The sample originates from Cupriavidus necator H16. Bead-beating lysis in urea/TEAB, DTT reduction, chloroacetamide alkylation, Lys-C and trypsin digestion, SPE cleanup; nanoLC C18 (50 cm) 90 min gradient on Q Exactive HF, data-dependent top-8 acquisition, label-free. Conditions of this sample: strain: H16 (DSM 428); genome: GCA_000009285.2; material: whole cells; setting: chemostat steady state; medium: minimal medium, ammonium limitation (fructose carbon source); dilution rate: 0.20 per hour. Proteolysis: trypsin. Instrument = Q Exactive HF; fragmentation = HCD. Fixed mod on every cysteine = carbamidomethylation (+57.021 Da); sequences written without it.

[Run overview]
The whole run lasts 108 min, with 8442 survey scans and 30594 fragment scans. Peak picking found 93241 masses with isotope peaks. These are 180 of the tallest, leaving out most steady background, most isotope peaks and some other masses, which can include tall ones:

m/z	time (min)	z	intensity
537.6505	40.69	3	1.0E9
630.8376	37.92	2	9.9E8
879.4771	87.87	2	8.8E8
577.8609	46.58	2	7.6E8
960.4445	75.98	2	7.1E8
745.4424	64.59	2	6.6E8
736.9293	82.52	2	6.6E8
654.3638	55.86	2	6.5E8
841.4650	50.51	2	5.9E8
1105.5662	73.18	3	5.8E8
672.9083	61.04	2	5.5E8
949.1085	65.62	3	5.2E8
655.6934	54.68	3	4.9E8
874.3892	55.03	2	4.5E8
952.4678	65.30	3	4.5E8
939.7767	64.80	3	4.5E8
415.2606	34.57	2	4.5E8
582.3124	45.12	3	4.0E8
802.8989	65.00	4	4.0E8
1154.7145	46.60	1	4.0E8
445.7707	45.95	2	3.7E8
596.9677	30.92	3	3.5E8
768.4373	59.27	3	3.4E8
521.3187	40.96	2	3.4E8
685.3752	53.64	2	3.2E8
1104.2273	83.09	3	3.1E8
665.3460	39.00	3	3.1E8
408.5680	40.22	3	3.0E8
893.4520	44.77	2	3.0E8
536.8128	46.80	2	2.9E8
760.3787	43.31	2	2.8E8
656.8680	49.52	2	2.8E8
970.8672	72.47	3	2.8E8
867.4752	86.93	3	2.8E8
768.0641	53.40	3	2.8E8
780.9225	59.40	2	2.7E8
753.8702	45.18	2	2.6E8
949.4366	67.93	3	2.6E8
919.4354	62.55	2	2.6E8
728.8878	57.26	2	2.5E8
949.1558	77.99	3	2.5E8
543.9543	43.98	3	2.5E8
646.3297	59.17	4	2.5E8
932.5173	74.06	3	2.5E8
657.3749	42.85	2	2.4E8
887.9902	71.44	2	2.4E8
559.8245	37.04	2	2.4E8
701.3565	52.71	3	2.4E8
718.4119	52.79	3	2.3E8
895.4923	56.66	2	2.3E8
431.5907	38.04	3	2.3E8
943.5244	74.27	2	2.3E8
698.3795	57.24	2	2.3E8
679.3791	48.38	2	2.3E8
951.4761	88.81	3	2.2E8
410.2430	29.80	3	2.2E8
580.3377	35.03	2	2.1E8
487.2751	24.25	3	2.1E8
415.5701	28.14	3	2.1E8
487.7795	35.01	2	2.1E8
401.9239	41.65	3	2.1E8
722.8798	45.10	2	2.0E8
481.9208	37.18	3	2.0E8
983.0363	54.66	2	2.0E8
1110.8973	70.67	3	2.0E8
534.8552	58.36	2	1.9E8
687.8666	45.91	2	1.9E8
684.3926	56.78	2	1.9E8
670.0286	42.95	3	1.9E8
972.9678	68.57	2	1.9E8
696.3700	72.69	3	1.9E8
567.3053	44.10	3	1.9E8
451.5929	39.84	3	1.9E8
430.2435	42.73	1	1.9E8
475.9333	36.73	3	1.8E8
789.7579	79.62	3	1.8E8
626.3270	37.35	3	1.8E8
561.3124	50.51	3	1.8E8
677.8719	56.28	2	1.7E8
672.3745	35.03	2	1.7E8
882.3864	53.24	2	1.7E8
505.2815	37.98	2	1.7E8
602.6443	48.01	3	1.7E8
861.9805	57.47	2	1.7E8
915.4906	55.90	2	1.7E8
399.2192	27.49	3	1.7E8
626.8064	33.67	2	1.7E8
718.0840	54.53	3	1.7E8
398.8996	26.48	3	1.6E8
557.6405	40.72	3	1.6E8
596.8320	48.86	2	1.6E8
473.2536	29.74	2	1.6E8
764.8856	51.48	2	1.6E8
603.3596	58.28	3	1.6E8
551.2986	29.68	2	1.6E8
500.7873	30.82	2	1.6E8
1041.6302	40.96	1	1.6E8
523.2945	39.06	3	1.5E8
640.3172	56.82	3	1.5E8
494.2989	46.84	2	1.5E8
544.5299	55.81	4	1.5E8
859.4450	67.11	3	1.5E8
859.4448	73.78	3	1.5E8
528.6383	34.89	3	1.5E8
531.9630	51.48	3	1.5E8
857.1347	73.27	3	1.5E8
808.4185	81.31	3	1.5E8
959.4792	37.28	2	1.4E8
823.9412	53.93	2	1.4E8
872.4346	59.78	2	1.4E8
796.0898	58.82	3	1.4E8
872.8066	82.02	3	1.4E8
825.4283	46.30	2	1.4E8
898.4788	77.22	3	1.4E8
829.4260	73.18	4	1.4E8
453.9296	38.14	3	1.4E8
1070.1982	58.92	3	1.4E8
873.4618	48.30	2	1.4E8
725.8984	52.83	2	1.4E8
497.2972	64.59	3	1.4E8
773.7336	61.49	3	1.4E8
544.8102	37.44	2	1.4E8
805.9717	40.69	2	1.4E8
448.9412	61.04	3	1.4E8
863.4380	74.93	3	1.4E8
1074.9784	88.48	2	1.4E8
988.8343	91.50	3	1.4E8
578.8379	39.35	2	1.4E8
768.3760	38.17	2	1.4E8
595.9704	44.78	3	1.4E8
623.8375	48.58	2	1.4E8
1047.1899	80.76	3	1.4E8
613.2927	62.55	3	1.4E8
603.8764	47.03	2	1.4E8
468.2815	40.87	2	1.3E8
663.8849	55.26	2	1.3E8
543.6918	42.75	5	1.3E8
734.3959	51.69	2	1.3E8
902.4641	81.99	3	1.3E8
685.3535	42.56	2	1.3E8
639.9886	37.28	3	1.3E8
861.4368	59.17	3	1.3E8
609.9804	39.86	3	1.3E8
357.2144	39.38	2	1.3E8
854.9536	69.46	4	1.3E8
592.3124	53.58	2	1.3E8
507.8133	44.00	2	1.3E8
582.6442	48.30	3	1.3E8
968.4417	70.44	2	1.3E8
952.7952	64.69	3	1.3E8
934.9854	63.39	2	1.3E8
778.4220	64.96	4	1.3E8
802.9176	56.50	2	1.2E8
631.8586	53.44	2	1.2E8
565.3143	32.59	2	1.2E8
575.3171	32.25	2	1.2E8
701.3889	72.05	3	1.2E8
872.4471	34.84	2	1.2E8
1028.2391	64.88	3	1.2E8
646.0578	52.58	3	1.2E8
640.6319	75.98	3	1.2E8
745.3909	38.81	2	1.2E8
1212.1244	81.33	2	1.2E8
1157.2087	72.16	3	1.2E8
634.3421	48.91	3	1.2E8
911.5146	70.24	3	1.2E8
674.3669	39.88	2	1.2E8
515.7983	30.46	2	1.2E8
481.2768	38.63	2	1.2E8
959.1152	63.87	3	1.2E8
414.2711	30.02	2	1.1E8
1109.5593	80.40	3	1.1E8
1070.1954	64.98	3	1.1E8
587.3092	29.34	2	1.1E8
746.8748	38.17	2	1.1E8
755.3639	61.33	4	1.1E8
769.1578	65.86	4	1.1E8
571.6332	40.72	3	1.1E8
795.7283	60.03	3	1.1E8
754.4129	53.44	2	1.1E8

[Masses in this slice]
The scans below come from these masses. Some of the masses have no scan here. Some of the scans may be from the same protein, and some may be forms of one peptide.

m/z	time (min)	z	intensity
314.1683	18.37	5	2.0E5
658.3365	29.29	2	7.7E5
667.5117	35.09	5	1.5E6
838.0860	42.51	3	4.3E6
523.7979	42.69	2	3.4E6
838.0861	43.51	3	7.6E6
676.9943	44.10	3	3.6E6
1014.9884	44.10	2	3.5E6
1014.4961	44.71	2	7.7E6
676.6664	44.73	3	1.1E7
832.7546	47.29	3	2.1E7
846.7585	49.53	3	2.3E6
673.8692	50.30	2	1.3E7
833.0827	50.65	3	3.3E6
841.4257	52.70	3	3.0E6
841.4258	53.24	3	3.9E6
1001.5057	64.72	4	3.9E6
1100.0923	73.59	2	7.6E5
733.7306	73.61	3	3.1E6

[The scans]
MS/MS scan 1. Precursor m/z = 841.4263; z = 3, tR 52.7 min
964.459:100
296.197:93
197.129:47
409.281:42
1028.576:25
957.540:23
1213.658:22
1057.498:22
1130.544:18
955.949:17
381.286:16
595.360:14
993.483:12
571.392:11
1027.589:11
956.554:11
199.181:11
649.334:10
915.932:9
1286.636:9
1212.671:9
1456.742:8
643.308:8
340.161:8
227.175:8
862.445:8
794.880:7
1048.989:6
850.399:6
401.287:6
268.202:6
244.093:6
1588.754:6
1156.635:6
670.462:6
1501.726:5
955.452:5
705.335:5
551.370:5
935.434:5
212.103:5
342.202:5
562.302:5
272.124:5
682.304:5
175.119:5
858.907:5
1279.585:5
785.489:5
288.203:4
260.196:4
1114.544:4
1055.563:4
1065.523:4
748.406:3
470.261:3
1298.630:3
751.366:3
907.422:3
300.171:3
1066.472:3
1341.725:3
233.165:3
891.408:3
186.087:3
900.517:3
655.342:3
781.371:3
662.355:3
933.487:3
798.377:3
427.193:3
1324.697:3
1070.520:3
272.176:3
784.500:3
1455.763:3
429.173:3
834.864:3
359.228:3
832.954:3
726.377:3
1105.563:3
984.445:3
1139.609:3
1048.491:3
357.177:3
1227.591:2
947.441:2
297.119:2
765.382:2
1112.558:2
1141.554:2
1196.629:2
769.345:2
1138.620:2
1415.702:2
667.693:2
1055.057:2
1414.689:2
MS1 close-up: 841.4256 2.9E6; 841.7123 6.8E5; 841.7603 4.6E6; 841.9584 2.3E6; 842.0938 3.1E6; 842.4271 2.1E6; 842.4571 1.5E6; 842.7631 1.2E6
Fragment ions: 260.196 is y2; 562.302 is y6; 649.334 is y7; 748.406 is y8; 862.445 is y9; 993.483 is y10; 1130.544 is y11; 1286.636 is y13; 1414.689 is y14; 1501.726 is y15; 751.366 is y15 2+; 1588.754 is y16; 794.880 is y16 2+; 858.907 is y17 2+; 915.932 is y18 2+; 964.459 is y19 2+; 1057.498 is y20 2+; 197.129 is b2; 296.197 is b3; 409.281 is b4; 595.360 is b5; 850.399 is y17-NH3 2+; 907.422 is y18-NH3 2+; 955.452 is y19-H2O 2+; 955.949 is y19-NH3 2+; 1048.491 is y20-H2O 2+; 1048.989 is y20-NH3 2+; 268.202 is a3; 381.286 is a4; 186.087 is int. QG; 212.103 is int. PN; 272.176 is int. LW-CO; 300.171 is int. LW; 340.161 is int. PNQ; 427.193 is int. PNQS; 1415.702 is y14 isotope
Matches:
1. [+26.0157]-LGVLWPNQSSQGVHMNVSGGGMLK (0.90)
From: ABC-type transporter, periplasmic component: FeTfamily (H16_A0759, Q0KDL4)

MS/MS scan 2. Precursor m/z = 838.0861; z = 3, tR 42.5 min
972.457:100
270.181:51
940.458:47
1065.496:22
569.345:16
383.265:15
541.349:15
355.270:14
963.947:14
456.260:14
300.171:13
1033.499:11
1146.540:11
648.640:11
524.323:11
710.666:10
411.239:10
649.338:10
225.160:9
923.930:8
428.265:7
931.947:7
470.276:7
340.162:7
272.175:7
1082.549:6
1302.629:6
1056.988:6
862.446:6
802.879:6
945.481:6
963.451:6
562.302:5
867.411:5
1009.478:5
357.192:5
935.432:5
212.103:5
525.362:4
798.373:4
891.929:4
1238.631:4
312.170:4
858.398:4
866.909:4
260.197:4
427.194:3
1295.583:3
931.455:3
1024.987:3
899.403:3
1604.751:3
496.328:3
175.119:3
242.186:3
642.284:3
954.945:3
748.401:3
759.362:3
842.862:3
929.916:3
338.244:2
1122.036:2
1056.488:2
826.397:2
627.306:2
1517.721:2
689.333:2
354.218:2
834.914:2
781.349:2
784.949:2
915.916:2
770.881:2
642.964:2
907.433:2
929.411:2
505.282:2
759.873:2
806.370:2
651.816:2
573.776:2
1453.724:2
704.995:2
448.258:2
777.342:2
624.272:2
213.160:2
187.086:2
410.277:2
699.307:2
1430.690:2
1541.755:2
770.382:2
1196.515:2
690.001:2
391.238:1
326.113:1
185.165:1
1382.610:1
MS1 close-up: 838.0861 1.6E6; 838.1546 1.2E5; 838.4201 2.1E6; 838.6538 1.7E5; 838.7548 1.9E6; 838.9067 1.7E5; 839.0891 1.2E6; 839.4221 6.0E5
Relative to scan 1, this peptide measures about 10.02 Da lighter. Recurring here: that scan's y2, y6, y7, y8 and y9.
Fragment ions: 260.197 is y2; 391.238 is y3; 448.258 is y4; 505.282 is y5; 562.302 is y6; 649.338 is y7; 748.401 is y8; 862.446 is y9; 1009.478 is y10; 1146.540 is y11; 573.776 is y11 2+; 1302.629 is y13; 651.816 is y13 2+; 1430.690 is y14; 1517.721 is y15; 759.362 is y15 2+; 1604.751 is y16; 802.879 is y16 2+; 866.909 is y17 2+; 923.930 is y18 2+; 972.457 is y19 2+; 1065.496 is y20 2+; 1122.036 is y21 2+; 270.181 is b3; 383.265 is b4; 569.345 is b5; 945.481 is y10-CH4SO; 1238.631 is y13-CH4SO; 1453.724 is y15-CH4SO; 770.881 is y16-CH4SO 2+; 834.914 is y17-CH4SO 2+; 858.398 is y17-NH3 2+; 891.929 is y18-CH4SO 2+; 940.458 is y19-CH4SO 2+; 963.451 is y19-H2O 2+; 963.947 is y19-NH3 2+; 1033.499 is y20-CH4SO 2+; 1056.488 is y20-H2O 2+; 1056.988 is y20-NH3 2+; 242.186 is a3; 355.270 is a4; 541.349 is a5; 185.165 is int. VL-CO; 212.103 is int. PN; 213.160 is int. VL; 272.175 is int. LW-CO; 300.171 is int. LW; 340.162 is int. PNQ; 427.194 is int. PNQS; 456.260 is int. GVLW; 642.284 is int. PNQSSQ; 867.411 is y17 2+ isotope
Matches:
1. LGVLWPNQSSQGVHM[+15.9949]NVSGGGMLK (0.99)
From: ABC-type transporter, periplasmic component: FeTfamily (H16_A0759, Q0KDL4)

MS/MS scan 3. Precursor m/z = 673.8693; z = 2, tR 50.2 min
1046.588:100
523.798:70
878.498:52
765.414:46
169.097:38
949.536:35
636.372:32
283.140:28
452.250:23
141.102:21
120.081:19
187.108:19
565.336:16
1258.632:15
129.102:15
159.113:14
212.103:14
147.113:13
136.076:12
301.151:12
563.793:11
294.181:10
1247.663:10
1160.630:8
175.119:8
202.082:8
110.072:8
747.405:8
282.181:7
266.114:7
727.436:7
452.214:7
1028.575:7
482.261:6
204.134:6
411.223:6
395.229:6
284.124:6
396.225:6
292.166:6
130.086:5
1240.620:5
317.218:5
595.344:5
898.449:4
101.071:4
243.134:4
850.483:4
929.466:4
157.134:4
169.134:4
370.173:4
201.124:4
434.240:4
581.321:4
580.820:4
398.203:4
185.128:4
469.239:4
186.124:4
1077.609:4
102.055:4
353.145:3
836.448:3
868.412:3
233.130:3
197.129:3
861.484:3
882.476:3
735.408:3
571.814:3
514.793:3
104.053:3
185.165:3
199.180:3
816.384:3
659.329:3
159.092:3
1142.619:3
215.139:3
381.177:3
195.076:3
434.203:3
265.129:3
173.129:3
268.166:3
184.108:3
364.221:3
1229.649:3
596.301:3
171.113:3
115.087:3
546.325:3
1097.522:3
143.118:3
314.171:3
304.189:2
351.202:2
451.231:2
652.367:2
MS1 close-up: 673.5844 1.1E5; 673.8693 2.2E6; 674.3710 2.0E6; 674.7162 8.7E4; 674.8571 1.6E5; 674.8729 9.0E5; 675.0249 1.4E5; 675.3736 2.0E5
Fragment ions: 147.113 is y1; 294.181 is y2; 395.229 is y3; 452.250 is y4; 565.336 is y5; 636.372 is y6; 765.414 is y7; 878.498 is y8; 949.536 is y9; 1046.588 is y10; 523.798 is y10 2+; 1160.630 is y11; 580.820 is y11 2+; 1247.663 is y12; 187.108 is b2; 301.151 is b3; 398.203 is b4; 469.239 is b5; 129.102 is y1-H2O; 130.086 is y1-NH3; 434.240 is y4-H2O; 747.405 is y7-H2O; 1028.575 is y10-H2O; 514.793 is y10-H2O 2+; 1142.619 is y11-H2O; 571.814 is y11-H2O 2+; 1229.649 is y12-H2O; 169.097 is b2-H2O; 283.140 is b3-H2O; 284.124 is b3-NH3; 381.177 is b4-NH3; 451.231 is b5-H2O; 452.214 is b5-NH3; 159.113 is a2; 143.118 is int. LG-CO; 157.134 is int. AL-CO; 171.113 is int. LG; 184.108 is int. NP-CO; 185.128 is int. AL; 202.082 is int. SN; 212.103 is int. NP; 215.139 is int. LE-CO; 243.134 is int. LE; 282.181 is int. PAL; 314.171 is int. ALE; 370.173 is int. SNPA; 396.225 is int. NPAL; 411.223 is int. PALE; 482.261 is int. PALEA; 595.344 is int. PALEAL; 102.055 is E immonium; 120.081 is F immonium; 581.321 is y11 2+ isotope
Matches:
1. VSNPALEALGTFK (0.99)
From: ABC-type transporter, periplasmic component: FeTfamily (H16_A0759, Q0KDL4)

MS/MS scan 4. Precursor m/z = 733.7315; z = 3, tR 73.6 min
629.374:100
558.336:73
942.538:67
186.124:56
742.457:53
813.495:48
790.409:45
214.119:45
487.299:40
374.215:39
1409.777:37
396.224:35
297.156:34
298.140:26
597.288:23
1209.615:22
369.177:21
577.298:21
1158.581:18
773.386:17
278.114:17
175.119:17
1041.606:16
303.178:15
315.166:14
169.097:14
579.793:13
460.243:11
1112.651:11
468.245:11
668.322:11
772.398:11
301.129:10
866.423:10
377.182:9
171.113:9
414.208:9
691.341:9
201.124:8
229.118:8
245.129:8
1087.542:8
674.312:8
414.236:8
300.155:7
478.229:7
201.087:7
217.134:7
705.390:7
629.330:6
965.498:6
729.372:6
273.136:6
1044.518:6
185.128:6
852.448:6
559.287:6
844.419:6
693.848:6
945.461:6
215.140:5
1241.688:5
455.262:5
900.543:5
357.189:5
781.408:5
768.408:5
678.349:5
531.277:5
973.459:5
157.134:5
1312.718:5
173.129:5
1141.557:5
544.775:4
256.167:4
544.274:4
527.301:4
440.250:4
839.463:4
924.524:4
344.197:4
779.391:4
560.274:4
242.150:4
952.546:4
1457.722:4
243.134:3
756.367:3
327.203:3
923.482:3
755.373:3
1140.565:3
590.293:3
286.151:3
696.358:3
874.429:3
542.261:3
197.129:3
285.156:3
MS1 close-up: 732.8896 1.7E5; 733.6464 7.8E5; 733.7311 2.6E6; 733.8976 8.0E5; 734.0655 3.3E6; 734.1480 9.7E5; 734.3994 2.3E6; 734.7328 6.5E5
Fragment ions: 175.119 is y1; 303.178 is y2; 374.215 is y3; 487.299 is y4; 558.336 is y5; 629.374 is y6; 742.457 is y7; 813.495 is y8; 942.538 is y9; 1041.606 is y10; 1112.651 is y11; 1241.688 is y12; 1312.718 is y13; 1409.777 is y14; 705.390 is y14 2+; 214.119 is b2; 315.166 is b3; 414.236 is b4; 577.298 is b5; 691.341 is b6; 790.409 is b7; 1087.542 is b10; 1158.581 is b11; 1457.722 is b14; 286.151 is y2-NH3; 357.189 is y3-NH3; 924.524 is y9-H2O; 297.156 is b3-H2O; 298.140 is b3-NH3; 396.224 is b4-H2O; 559.287 is b5-H2O; 560.274 is b5-NH3; 674.312 is b6-NH3; 772.398 is b7-H2O; 773.386 is b7-NH3; 1140.565 is b11-H2O; 1141.557 is b11-NH3; 186.124 is a2; 157.134 is int. AL-CO; 169.097 is int. PA; 171.113 is int. AV; 173.129 is int. VT-CO; 185.128 is int. AL; 197.129 is int. VP; 201.087 is int. AE; 201.124 is int. VT; 229.118 is int. VE; 256.167 is int. ALA; 278.114 is int. YN; 300.155 is int. EAV; 327.203 is int. ALAA; 369.177 is int. PAEA; 377.182 is int. VYN; 468.245 is int. PAEAV; 478.229 is int. TVYN; 597.288 is int. PAEAVE
Matches:
1. NVTVYNVPAEAVEALAALAQR (0.99)
From: YaeQ family protein (yaeQ, Q0K803)

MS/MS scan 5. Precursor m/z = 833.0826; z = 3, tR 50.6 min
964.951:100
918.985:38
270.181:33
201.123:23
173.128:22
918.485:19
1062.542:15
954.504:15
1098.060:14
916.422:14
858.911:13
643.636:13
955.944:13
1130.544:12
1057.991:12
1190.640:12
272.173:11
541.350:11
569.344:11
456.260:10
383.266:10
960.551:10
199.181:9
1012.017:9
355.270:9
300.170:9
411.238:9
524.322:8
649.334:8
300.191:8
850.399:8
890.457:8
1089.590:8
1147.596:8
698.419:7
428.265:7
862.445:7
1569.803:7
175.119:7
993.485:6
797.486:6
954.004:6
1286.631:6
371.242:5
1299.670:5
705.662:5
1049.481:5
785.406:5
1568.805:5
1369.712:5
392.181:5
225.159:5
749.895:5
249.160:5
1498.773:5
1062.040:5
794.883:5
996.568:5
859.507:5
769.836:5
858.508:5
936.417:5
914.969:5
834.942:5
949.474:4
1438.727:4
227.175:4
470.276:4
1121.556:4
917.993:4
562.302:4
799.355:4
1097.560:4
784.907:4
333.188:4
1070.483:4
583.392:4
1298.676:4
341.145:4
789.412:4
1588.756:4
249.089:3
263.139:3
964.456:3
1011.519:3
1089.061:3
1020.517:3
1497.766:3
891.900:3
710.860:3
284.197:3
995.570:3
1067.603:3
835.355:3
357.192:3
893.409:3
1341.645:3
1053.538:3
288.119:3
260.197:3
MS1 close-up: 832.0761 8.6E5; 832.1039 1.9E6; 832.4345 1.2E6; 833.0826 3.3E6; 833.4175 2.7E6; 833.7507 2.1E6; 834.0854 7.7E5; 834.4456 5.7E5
Against scan 2, the neutral mass is about 15.01 Da lighter. Shared peaks include that scan's b3, b4, b5, y2, y6, y7 and y9. Moved by the same mass, divided by the ion's charge: that scan's y18 2+ to 916.422, y19 2+ to 964.951, y20 2+ to 1057.991.
Fragment ions: 260.197 is y2; 562.302 is y6; 649.334 is y7; 862.445 is y9; 993.485 is y10; 1130.544 is y11; 1286.631 is y13; 1588.756 is y16; 794.883 is y16 2+; 858.911 is y17 2+; 916.422 is y18 2+; 964.951 is y19 2+; 1057.991 is y20 2+; 270.181 is b3; 383.266 is b4; 569.344 is b5; 850.399 is y17-NH3 2+; 955.944 is y19-H2O 2+; 1049.481 is y20-NH3 2+; 355.270 is a4; 541.350 is a5; 341.145 is int. PN[+0.9840]Q; 456.260 is int. GVLW
Matches:
1. LGVLWPN[+0.9840]QSSQGVHMNVSGGGMLK (0.98)
From: ABC-type transporter, periplasmic component: FeTfamily (H16_A0759, Q0KDL4)

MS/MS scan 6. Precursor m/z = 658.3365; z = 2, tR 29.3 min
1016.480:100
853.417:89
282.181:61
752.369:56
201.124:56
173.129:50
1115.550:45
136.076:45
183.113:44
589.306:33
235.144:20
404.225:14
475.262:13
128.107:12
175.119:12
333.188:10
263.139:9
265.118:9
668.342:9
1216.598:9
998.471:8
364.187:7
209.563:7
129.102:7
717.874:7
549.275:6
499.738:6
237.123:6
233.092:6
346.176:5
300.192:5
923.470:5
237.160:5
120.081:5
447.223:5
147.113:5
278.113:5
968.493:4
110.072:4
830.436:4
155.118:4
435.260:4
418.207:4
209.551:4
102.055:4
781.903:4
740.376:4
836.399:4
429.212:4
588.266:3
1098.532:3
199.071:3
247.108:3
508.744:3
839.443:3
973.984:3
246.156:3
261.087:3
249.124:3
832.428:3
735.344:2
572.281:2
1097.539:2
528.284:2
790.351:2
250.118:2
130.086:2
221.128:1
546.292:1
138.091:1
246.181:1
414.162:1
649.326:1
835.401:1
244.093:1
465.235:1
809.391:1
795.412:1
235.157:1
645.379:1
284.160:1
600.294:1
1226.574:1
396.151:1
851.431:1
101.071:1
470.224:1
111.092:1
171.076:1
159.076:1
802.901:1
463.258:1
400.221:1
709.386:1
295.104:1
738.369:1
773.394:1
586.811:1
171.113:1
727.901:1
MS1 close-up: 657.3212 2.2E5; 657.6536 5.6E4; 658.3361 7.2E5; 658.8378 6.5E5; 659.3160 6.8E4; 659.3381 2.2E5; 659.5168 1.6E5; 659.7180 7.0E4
Fragment ions: 175.119 is y1; 246.156 is y2; 333.188 is y3; 404.225 is y4; 475.262 is y5; 589.306 is y6; 752.369 is y7; 853.417 is y8; 1016.480 is y9; 508.744 is y9 2+; 1115.550 is y10; 1216.598 is y11; 201.124 is b2; 300.192 is b3; 463.258 is b4; 572.281 is y6-NH3; 735.344 is y7-NH3; 835.401 is y8-H2O; 418.207 is y8-H2O 2+; 998.471 is y9-H2O; 499.738 is y9-H2O 2+; 1097.539 is y10-H2O; 1098.532 is y10-NH3; 549.275 is y10-H2O 2+; 600.294 is y11-NH3 2+; 183.113 is b2-H2O; 282.181 is b3-H2O; 546.292 is b5-H2O; 173.129 is a2; 435.260 is a4; 649.326 is precursor-H2O 2+; 159.076 is int. AS; 235.144 is int. VY-CO; 237.123 is int. YT-CO; 247.108 is int. YT-H2O; 250.118 is int. YN-CO; 263.139 is int. VY; 265.118 is int. YT; 278.113 is int. YN; 346.176 is int. TVY-H2O; 364.187 is int. TVY; 465.235 is int. TVYT; 136.076 is Y immonium
Matches:
1. VTVYTYNAASAR (0.99)
From: YaeQ family protein (yaeQ, Q0K803)

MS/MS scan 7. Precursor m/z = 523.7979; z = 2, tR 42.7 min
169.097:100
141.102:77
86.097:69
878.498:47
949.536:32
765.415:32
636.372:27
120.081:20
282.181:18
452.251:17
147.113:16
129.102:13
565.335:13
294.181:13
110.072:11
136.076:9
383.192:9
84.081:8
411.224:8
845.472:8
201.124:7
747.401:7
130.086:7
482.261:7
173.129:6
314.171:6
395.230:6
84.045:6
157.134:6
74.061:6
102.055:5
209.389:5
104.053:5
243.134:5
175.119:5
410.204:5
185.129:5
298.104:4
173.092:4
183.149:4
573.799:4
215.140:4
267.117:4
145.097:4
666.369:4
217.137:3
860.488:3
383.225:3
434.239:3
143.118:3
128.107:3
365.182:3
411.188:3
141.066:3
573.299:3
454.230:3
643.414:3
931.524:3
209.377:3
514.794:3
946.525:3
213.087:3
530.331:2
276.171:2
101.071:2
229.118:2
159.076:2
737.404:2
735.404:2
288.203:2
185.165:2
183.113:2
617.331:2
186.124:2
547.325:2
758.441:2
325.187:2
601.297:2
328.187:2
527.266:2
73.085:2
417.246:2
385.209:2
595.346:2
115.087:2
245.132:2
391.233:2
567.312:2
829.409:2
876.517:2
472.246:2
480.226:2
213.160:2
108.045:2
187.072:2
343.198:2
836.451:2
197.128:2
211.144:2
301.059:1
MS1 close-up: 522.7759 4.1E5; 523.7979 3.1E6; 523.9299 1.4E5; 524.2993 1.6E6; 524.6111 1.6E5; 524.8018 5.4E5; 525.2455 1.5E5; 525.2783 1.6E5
Against scan 3, this peptide measures about 300.14 Da lighter. The peaks in common include scan 3's y2, y3, y4, y5, y6, y7, y8 and y9. Moved by the same mass: that scan's b5 to 169.097 (b2 here).
Fragment ions: 147.113 is y1; 294.181 is y2; 395.230 is y3; 452.251 is y4; 565.335 is y5; 636.372 is y6; 765.415 is y7; 878.498 is y8; 949.536 is y9; 169.097 is b2; 282.181 is b3; 411.224 is b4; 482.261 is b5; 595.346 is b6; 129.102 is y1-H2O; 130.086 is y1-NH3; 276.171 is y2-H2O; 434.239 is y4-H2O; 547.325 is y5-H2O; 747.401 is y7-H2O; 860.488 is y8-H2O; 931.524 is y9-H2O; 735.404 is b8-H2O; 141.102 is a2; 514.794 is precursor-H2O 2+; 141.066 is int. GT-H2O; 157.134 is int. AL-CO; 159.076 is int. GT; 185.129 is int. AL; 215.140 is int. LE-CO; 243.134 is int. LE; 314.171 is int. ALE; 343.198 is int. ALGT; 385.209 is int. ALEA; 74.061 is T immonium; 84.045 is E-H2O immonium; 84.081 is K-NH3 immonium; 86.097 is L/I immonium; 102.055 is E immonium; 120.081 is F immonium
Matches:
1. PALEALGTFK (0.99)
From: ABC-type transporter, periplasmic component: FeTfamily (H16_A0759, Q0KDL4)

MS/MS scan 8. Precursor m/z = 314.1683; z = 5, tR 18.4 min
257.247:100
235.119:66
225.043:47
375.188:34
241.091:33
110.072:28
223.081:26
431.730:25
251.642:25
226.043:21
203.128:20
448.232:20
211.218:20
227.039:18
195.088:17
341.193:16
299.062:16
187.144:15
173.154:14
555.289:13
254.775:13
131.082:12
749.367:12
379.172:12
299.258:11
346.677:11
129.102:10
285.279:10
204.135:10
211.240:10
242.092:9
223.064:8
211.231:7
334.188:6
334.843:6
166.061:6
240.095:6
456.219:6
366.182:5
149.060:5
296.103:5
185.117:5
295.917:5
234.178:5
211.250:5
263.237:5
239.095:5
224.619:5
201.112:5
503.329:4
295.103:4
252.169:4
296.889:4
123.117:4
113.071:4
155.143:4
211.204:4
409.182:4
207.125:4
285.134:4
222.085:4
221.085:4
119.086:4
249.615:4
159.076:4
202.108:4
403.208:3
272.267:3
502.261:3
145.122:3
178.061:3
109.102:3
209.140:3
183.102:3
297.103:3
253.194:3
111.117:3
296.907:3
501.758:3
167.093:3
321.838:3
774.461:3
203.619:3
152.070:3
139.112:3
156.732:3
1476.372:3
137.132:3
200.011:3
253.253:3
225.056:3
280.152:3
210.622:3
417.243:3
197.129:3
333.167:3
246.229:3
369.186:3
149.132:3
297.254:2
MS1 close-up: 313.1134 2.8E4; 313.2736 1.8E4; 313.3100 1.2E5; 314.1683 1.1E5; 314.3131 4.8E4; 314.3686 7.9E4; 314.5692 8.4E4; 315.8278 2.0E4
Fragment ions: no ion series assigned
Matches: no peptide assigned

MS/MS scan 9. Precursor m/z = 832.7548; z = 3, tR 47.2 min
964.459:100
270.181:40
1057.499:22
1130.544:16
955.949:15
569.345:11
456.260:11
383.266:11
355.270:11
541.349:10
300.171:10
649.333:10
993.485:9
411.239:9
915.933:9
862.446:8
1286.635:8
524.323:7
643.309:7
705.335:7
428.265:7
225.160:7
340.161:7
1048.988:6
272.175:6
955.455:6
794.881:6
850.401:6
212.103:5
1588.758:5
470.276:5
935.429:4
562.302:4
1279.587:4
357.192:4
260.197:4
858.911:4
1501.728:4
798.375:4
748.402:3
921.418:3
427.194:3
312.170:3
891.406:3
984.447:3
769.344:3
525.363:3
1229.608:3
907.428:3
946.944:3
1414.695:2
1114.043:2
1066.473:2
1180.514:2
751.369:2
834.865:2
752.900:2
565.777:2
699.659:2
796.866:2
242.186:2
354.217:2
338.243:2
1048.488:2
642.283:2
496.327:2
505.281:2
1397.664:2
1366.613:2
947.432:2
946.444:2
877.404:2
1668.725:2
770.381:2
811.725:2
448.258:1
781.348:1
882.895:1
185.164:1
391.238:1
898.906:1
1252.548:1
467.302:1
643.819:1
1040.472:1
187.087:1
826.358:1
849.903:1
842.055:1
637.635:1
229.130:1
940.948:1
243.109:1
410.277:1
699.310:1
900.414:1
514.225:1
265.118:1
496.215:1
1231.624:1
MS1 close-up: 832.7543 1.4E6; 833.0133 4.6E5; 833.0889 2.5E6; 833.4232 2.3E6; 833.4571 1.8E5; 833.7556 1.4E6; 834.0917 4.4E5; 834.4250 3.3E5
Relative to scan 5, the neutral mass is about 0.98 Da lighter. Recurring here: that scan's y7, y9, y10, y11, y13, y16, y16 2+ and y17 2+. Moved by the same mass, divided by the ion's charge: that scan's y18 2+ to 915.933, y19 2+ to 964.459, y20 2+ to 1057.499.
Fragment ions: 260.197 is y2; 391.238 is y3; 448.258 is y4; 505.281 is y5; 562.302 is y6; 649.333 is y7; 748.402 is y8; 862.446 is y9; 993.485 is y10; 1130.544 is y11; 565.777 is y11 2+; 1229.608 is y12; 1286.635 is y13; 643.819 is y13 2+; 1414.695 is y14; 1501.728 is y15; 751.369 is y15 2+; 1588.758 is y16; 794.881 is y16 2+; 858.911 is y17 2+; 915.933 is y18 2+; 964.459 is y19 2+; 1057.499 is y20 2+; 1114.043 is y21 2+; 270.181 is b3; 383.266 is b4; 569.345 is b5; 1397.664 is y14-NH3; 849.903 is y17-H2O 2+; 850.401 is y17-NH3 2+; 907.428 is y18-NH3 2+; 955.455 is y19-H2O 2+; 955.949 is y19-NH3 2+; 1048.488 is y20-H2O 2+; 1048.988 is y20-NH3 2+; 242.186 is a3; 355.270 is a4; 541.349 is a5; 212.103 is int. PN; 243.109 is int. NQ; 272.175 is int. LW-CO; 300.171 is int. LW; 340.161 is int. PNQ; 427.194 is int. PNQS; 456.260 is int. GVLW; 514.225 is int. PNQSS; 642.283 is int. PNQSSQ
Matches:
1. LGVLWPNQSSQGVHMNVSGGGMLK (0.99)
From: ABC-type transporter, periplasmic component: FeTfamily (H16_A0759, Q0KDL4)

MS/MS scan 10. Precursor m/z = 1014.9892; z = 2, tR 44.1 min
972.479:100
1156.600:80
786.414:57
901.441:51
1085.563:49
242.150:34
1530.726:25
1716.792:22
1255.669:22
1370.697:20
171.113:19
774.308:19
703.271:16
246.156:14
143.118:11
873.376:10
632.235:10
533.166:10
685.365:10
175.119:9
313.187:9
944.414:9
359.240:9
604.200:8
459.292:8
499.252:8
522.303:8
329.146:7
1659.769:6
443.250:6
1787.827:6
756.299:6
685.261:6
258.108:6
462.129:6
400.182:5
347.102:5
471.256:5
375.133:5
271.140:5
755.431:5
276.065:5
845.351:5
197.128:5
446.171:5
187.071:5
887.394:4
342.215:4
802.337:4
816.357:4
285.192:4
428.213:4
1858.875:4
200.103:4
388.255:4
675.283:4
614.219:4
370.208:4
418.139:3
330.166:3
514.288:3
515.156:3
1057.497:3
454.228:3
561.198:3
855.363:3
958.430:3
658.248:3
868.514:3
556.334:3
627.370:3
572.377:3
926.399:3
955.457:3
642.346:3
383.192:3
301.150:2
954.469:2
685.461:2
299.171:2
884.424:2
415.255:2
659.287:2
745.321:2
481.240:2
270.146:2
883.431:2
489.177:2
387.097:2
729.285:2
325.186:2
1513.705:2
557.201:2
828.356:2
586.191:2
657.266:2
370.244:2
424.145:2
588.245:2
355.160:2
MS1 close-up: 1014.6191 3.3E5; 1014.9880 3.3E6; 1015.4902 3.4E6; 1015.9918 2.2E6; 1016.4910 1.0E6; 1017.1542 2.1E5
Fragment ions: 175.119 is y1; 246.156 is y2; 359.240 is y3; 522.303 is y4; 685.365 is y5; 786.414 is y6; 901.441 is y7; 972.479 is y8; 1085.563 is y9; 1156.600 is y10; 1255.669 is y11; 1370.697 is y12; 1530.726 is y13; 1659.769 is y14; 1716.792 is y15; 1787.827 is y16; 1858.875 is y17; 171.113 is b2; 242.150 is b3; 313.187 is b4; 370.208 is b5; 499.252 is b6; 659.287 is b7; 774.308 is b8; 873.376 is b9; 944.414 is b10; 1057.497 is b11; 342.215 is y3-NH3; 883.431 is y7-H2O; 954.469 is y8-H2O; 955.457 is y8-NH3; 1513.705 is y13-NH3; 481.240 is b6-H2O; 756.299 is b8-H2O; 855.363 is b9-H2O; 926.399 is b10-H2O; 143.118 is a2; 285.192 is a4; 471.256 is a6; 187.071 is int. GE; 200.103 is int. AAG; 258.108 is int. AGE; 276.065 is int. CD; 299.171 is int. VAAG; 329.146 is int. AAGE; 347.102 is int. GEC; 375.133 is int. CDV; 418.139 is int. AGEC; 446.171 is int. CDVA; 462.129 is int. GECD
Matches:
1. AVAAGECDVAIAN[+0.9840]TYYIAR (0.99)
From: ABC-type transporter, periplasmic component: FeTfamily (H16_A0759, Q0KDL4)

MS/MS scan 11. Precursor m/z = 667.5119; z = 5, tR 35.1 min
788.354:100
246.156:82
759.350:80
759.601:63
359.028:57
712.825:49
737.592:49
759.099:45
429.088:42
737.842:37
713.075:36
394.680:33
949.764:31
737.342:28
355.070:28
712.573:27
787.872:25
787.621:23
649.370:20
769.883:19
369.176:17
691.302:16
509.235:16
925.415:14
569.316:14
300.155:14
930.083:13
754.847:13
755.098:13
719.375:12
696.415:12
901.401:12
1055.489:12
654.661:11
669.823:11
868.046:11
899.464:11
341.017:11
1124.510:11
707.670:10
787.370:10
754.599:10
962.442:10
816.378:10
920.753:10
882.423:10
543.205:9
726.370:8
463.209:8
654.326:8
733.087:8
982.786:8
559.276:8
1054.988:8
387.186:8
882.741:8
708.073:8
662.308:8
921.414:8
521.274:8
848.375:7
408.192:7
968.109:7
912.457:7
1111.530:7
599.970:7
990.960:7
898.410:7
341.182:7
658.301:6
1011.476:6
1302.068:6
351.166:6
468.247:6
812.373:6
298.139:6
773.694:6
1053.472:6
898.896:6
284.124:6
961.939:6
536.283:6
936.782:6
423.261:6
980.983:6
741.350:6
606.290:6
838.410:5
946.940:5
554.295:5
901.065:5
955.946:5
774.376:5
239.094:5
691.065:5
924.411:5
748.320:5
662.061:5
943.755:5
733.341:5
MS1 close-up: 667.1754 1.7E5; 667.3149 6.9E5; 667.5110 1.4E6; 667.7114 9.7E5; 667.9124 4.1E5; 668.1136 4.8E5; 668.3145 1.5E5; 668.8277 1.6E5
Fragment ions: 246.156 is y2; 691.302 is y6; 788.354 is y7; 394.680 is y7 2+; 925.415 is y8; 463.209 is y8 2+; 1053.472 is y9; 1124.510 is y10; 669.823 is y12 2+; 726.370 is y13 2+; 769.883 is y14 2+; 838.410 is y15 2+; 559.276 is y15 3+; 920.753 is y24 3+; 949.764 is y25 3+; 982.786 is y26 3+; 300.155 is b3; 387.186 is b4; 369.176 is b4-H2O; 468.247 is b5-H2O; 543.205 is int. PSEND
Matches:
1. ADLSVSDMDRPYYGSHSLTIAQHPSENDAR as its M+1 isotope (0.99)
From: YaeQ family protein (yaeQ, Q0K803)

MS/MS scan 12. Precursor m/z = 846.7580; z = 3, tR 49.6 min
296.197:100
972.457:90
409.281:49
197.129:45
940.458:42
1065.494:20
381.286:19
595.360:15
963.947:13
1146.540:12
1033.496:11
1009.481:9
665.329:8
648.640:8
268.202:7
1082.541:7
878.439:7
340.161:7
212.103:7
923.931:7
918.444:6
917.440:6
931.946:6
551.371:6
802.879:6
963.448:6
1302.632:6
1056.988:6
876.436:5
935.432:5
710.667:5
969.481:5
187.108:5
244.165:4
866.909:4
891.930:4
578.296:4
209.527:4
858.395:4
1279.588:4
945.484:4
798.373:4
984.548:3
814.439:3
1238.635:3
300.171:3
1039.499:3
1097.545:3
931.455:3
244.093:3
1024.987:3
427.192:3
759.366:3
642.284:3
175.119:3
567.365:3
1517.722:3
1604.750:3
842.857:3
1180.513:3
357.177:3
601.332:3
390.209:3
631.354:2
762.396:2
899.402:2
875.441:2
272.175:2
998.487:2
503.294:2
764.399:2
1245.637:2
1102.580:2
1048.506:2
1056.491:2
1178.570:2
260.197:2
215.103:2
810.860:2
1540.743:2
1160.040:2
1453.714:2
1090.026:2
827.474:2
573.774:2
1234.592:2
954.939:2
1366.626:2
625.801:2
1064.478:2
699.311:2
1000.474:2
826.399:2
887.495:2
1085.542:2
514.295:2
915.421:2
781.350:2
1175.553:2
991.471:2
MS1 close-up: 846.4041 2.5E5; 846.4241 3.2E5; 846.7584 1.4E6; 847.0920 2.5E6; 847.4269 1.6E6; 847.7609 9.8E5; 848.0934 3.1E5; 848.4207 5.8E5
Relative to scan 1, this peptide measures about 16.00 Da heavier. The peaks in common include scan 1's b2, b3, b4, b5 and y2. Moved by the same mass: that scan's y6 to 578.296, y7 to 665.329, y8 to 764.399, y9 to 878.439, y10 to 1009.481.
Fragment ions: 260.197 is y2; 578.296 is y6; 665.329 is y7; 764.399 is y8; 878.439 is y9; 1009.481 is y10; 1146.540 is y11; 573.774 is y11 2+; 1302.632 is y13; 1517.722 is y15; 759.366 is y15 2+; 1604.750 is y16; 802.879 is y16 2+; 866.909 is y17 2+; 923.931 is y18 2+; 972.457 is y19 2+; 1065.494 is y20 2+; 197.129 is b2; 296.197 is b3; 409.281 is b4; 595.360 is b5; 390.209 is y3-NH3; 514.295 is y6-CH4SO; 601.332 is y7-CH4SO; 814.439 is y9-CH4SO; 945.484 is y10-CH4SO; 991.471 is y10-H2O; 1082.541 is y11-CH4SO; 1238.635 is y13-CH4SO; 1453.714 is y15-CH4SO; 858.395 is y17-NH3 2+; 891.930 is y18-CH4SO 2+; 915.421 is y18-NH3 2+; 940.458 is y19-CH4SO 2+; 963.448 is y19-H2O 2+; 963.947 is y19-NH3 2+; 1033.496 is y20-CH4SO 2+; 1056.491 is y20-H2O 2+; 1056.988 is y20-NH3 2+; 268.202 is a3; 381.286 is a4; 567.365 is a5; 187.108 is int. VS; 212.103 is int. PN; 272.175 is int. LW-CO; 300.171 is int. LW; 340.161 is int. PNQ; 427.192 is int. PNQS; 642.284 is int. PNQSSQ
Matches:
1. [+26.0157]-LGVLWPNQSSQGVHMNVSGGGM[+15.9949]LK (0.90)
From: ABC-type transporter, periplasmic component: FeTfamily (H16_A0759, Q0KDL4)

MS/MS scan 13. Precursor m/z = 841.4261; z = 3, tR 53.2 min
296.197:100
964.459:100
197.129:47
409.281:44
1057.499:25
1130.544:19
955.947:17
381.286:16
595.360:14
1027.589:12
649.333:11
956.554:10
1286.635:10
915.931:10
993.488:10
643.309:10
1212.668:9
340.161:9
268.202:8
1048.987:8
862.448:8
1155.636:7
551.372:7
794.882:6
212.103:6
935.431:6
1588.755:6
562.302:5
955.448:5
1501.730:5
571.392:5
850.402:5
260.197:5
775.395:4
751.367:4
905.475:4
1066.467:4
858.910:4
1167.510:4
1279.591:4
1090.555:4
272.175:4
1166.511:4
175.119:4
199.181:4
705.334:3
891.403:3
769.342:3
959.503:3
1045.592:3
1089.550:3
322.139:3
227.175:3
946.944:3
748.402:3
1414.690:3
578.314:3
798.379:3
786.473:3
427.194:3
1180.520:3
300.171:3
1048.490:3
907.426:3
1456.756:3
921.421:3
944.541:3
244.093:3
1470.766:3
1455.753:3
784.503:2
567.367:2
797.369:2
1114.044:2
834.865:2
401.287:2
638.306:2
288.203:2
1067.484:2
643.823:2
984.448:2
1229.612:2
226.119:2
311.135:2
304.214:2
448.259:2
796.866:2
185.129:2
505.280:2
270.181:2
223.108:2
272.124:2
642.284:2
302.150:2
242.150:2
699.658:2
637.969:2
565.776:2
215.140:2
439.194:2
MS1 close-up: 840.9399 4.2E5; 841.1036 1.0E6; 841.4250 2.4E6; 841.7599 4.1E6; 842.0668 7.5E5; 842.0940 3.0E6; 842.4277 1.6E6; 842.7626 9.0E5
The same precursor as scan 1 and at about the same time. Recurring here: that scan's y15, y15 2+, y16, y16 2+, y17 2+, y18 2+, y19 2+ and y20 2+.
Fragment ions: 260.197 is y2; 448.259 is y4; 505.280 is y5; 562.302 is y6; 649.333 is y7; 748.402 is y8; 862.448 is y9; 993.488 is y10; 1130.544 is y11; 565.776 is y11 2+; 1229.612 is y12; 1286.635 is y13; 643.823 is y13 2+; 1414.690 is y14; 1501.730 is y15; 751.367 is y15 2+; 1588.755 is y16; 794.882 is y16 2+; 858.910 is y17 2+; 915.931 is y18 2+; 964.459 is y19 2+; 1057.499 is y20 2+; 1114.044 is y21 2+; 197.129 is b2; 296.197 is b3; 409.281 is b4; 595.360 is b5; 850.402 is y17-NH3 2+; 907.426 is y18-NH3 2+; 955.448 is y19-H2O 2+; 955.947 is y19-NH3 2+; 1048.490 is y20-H2O 2+; 1048.987 is y20-NH3 2+; 268.202 is a3; 381.286 is a4; 567.367 is a5; 212.103 is int. PN; 270.181 is int. GVL; 272.175 is int. LW-CO; 300.171 is int. LW; 302.150 is int. GML; 340.161 is int. PNQ; 427.194 is int. PNQS; 642.284 is int. PNQSSQ
Matches:
1. [+26.0157]-LGVLWPNQSSQGVHMNVSGGGMLK (0.90)
From: ABC-type transporter, periplasmic component: FeTfamily (H16_A0759, Q0KDL4)

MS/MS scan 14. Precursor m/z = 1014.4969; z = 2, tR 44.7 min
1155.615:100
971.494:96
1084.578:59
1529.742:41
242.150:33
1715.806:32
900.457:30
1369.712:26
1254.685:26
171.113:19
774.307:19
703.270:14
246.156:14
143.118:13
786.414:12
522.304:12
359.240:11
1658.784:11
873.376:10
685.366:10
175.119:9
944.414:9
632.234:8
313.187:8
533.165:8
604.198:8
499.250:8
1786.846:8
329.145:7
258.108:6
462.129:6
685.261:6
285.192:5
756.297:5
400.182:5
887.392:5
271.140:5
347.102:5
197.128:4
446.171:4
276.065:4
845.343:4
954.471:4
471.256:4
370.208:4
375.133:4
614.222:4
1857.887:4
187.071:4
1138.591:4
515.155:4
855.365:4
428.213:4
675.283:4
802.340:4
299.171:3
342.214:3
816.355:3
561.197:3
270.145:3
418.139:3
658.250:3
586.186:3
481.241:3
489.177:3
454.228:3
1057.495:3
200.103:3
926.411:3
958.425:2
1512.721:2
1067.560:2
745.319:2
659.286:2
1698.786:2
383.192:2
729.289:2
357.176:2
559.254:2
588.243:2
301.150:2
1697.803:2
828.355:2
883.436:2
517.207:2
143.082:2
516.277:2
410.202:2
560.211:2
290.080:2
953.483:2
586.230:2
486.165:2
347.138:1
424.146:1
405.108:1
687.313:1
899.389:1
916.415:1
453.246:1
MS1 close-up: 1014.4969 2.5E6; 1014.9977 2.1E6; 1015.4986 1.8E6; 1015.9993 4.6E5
Compared with scan 10, the neutral mass is about 0.98 Da lighter. Recurring here: that scan's b10, b11, y1, y2, y3, y4, y5 and y6. Shifted by that mass: that scan's y7 to 900.457, y8 to 971.494, y9 to 1084.578, y10 to 1155.615, y11 to 1254.685.
Fragment ions: 175.119 is y1; 246.156 is y2; 359.240 is y3; 522.304 is y4; 685.366 is y5; 786.414 is y6; 900.457 is y7; 971.494 is y8; 1084.578 is y9; 1155.615 is y10; 1254.685 is y11; 1369.712 is y12; 1529.742 is y13; 1658.784 is y14; 1715.806 is y15; 1786.846 is y16; 1857.887 is y17; 171.113 is b2; 242.150 is b3; 313.187 is b4; 370.208 is b5; 499.250 is b6; 659.286 is b7; 774.307 is b8; 873.376 is b9; 944.414 is b10; 1057.495 is b11; 342.214 is y3-NH3; 883.436 is y7-NH3; 953.483 is y8-H2O; 954.471 is y8-NH3; 1067.560 is y9-NH3; 1138.591 is y10-NH3; 1512.721 is y13-NH3; 1697.803 is y15-H2O; 1698.786 is y15-NH3; 481.241 is b6-H2O; 756.297 is b8-H2O; 855.365 is b9-H2O; 926.411 is b10-H2O; 143.118 is a2; 285.192 is a4; 471.256 is a6; 916.415 is a10; 143.082 is int. AA; 187.071 is int. GE; 200.103 is int. AAG; 258.108 is int. AGE; 276.065 is int. CD; 290.080 is int. EC; 299.171 is int. IAN; 329.145 is int. AAGE; 347.102 is int. GEC; 375.133 is int. CDV; 405.108 is int. ECD; 418.139 is int. AGEC; 446.171 is int. CDVA; 462.129 is int. GECD
Matches:
1. AVAAGECDVAIANTYYIAR (0.99)
From: ABC-type transporter, periplasmic component: FeTfamily (H16_A0759, Q0KDL4)

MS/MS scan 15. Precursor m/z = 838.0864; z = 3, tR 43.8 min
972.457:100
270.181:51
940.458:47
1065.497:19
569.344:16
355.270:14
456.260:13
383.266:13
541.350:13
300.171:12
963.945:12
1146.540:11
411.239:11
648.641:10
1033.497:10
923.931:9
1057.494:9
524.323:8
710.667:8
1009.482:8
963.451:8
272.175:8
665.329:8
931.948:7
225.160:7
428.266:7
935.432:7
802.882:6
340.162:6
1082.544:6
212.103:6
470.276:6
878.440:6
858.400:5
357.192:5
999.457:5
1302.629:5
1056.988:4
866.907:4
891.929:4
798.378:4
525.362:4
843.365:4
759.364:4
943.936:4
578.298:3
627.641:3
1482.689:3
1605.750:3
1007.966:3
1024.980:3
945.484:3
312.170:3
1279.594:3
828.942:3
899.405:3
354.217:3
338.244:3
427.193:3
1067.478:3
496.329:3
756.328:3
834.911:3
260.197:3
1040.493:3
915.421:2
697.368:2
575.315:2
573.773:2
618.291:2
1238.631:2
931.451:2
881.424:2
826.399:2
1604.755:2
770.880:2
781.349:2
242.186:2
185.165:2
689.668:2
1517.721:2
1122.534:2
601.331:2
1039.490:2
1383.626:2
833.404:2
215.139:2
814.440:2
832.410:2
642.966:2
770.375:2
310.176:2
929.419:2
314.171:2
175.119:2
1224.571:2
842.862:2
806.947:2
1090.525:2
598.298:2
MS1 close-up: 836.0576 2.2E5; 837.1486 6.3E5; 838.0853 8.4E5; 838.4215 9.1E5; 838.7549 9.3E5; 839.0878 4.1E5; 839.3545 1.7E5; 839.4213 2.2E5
Same precursor as scan 2. A modification may sit on another residue here, which would move the fragments between the two sites. Shared peaks include that scan's y15, y15 2+, y16, y16 2+, y17 2+, y18 2+, y19 2+ and y20 2+.
Fragment ions: 260.197 is y2; 578.298 is y6; 665.329 is y7; 878.440 is y9; 1009.482 is y10; 1146.540 is y11; 573.773 is y11 2+; 1302.629 is y13; 1517.721 is y15; 759.364 is y15 2+; 1604.755 is y16; 802.882 is y16 2+; 866.907 is y17 2+; 923.931 is y18 2+; 972.457 is y19 2+; 1065.497 is y20 2+; 270.181 is b3; 383.266 is b4; 569.344 is b5; 601.331 is y7-CH4SO; 814.440 is y9-CH4SO; 945.484 is y10-CH4SO; 1082.544 is y11-CH4SO; 1238.631 is y13-CH4SO; 770.880 is y16-CH4SO 2+; 834.911 is y17-CH4SO 2+; 858.400 is y17-NH3 2+; 891.929 is y18-CH4SO 2+; 915.421 is y18-NH3 2+; 940.458 is y19-CH4SO 2+; 963.451 is y19-H2O 2+; 963.945 is y19-NH3 2+; 1033.497 is y20-CH4SO 2+; 1056.988 is y20-NH3 2+; 242.186 is a3; 355.270 is a4; 541.350 is a5; 832.410 is precursor-NH3 3+; 212.103 is int. PN; 272.175 is int. LW-CO; 300.171 is int. LW; 340.162 is int. PNQ; 427.193 is int. PNQS; 456.260 is int. GVLW; 1057.494 is y20-NH3 2+ isotope; 1605.750 is y16 isotope
Matches:
1. LGVLWPNQSSQGVHMNVSGGGM[+15.9949]LK (0.99)
From: ABC-type transporter, periplasmic component: FeTfamily (H16_A0759, Q0KDL4)

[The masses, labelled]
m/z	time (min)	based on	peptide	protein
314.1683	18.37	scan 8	unknown	-
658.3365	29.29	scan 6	VTVYTYNAASAR	yaeQ
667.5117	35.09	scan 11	ADLSVSDMDRPYYGSHSLTIAQHPSENDAR as its M+1 isotope	yaeQ
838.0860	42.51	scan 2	LGVLWPNQSSQGVHM[+15.9949]NVSGGGMLK	ABC-type transporter, periplasmic component: FeTfamily (Q0KDL4)
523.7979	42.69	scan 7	PALEALGTFK	ABC-type transporter, periplasmic component: FeTfamily (Q0KDL4)
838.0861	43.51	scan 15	LGVLWPNQSSQGVHMNVSGGGM[+15.9949]LK	ABC-type transporter, periplasmic component: FeTfamily (Q0KDL4)
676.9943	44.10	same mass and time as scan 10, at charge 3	AVAAGECDVAIAN[+0.9840]TYYIAR	ABC-type transporter, periplasmic component: FeTfamily (Q0KDL4)
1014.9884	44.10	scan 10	AVAAGECDVAIAN[+0.9840]TYYIAR	ABC-type transporter, periplasmic component: FeTfamily (Q0KDL4)
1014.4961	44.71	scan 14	AVAAGECDVAIANTYYIAR	ABC-type transporter, periplasmic component: FeTfamily (Q0KDL4)
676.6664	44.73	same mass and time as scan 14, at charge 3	AVAAGECDVAIANTYYIAR	ABC-type transporter, periplasmic component: FeTfamily (Q0KDL4)
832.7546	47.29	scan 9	LGVLWPNQSSQGVHMNVSGGGMLK	ABC-type transporter, periplasmic component: FeTfamily (Q0KDL4)
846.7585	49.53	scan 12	[+26.0157]-LGVLWPNQSSQGVHMNVSGGGM[+15.9949]LK	ABC-type transporter, periplasmic component: FeTfamily (Q0KDL4)
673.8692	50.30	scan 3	VSNPALEALGTFK	ABC-type transporter, periplasmic component: FeTfamily (Q0KDL4)
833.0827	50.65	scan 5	LGVLWPN[+0.9840]QSSQGVHMNVSGGGMLK	ABC-type transporter, periplasmic component: FeTfamily (Q0KDL4)
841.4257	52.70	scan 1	[+26.0157]-LGVLWPNQSSQGVHMNVSGGGMLK	ABC-type transporter, periplasmic component: FeTfamily (Q0KDL4)
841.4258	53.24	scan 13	[+26.0157]-LGVLWPNQSSQGVHMNVSGGGMLK	ABC-type transporter, periplasmic component: FeTfamily (Q0KDL4)
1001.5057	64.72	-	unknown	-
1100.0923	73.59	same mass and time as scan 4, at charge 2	NVTVYNVPAEAVEALAALAQR	yaeQ
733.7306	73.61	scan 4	NVTVYNVPAEAVEALAALAQR	yaeQ

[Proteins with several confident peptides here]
- Scans 1, 2, 3, 5, 7, 9, 10, 12, 13, 14 and 15: 4 peptides of ABC-type transporter, periplasmic component: FeTfamily (H16_A0759, Q0KDL4). These scans cover residues 211-229, 245-268 and 307-319 of its 345 residues.
- Scans 4, 6 and 11: 3 peptides of YaeQ family protein (yaeQ, Q0K803). These scans cover residues 10-39, 102-113 and 128-148 of its 182 residues.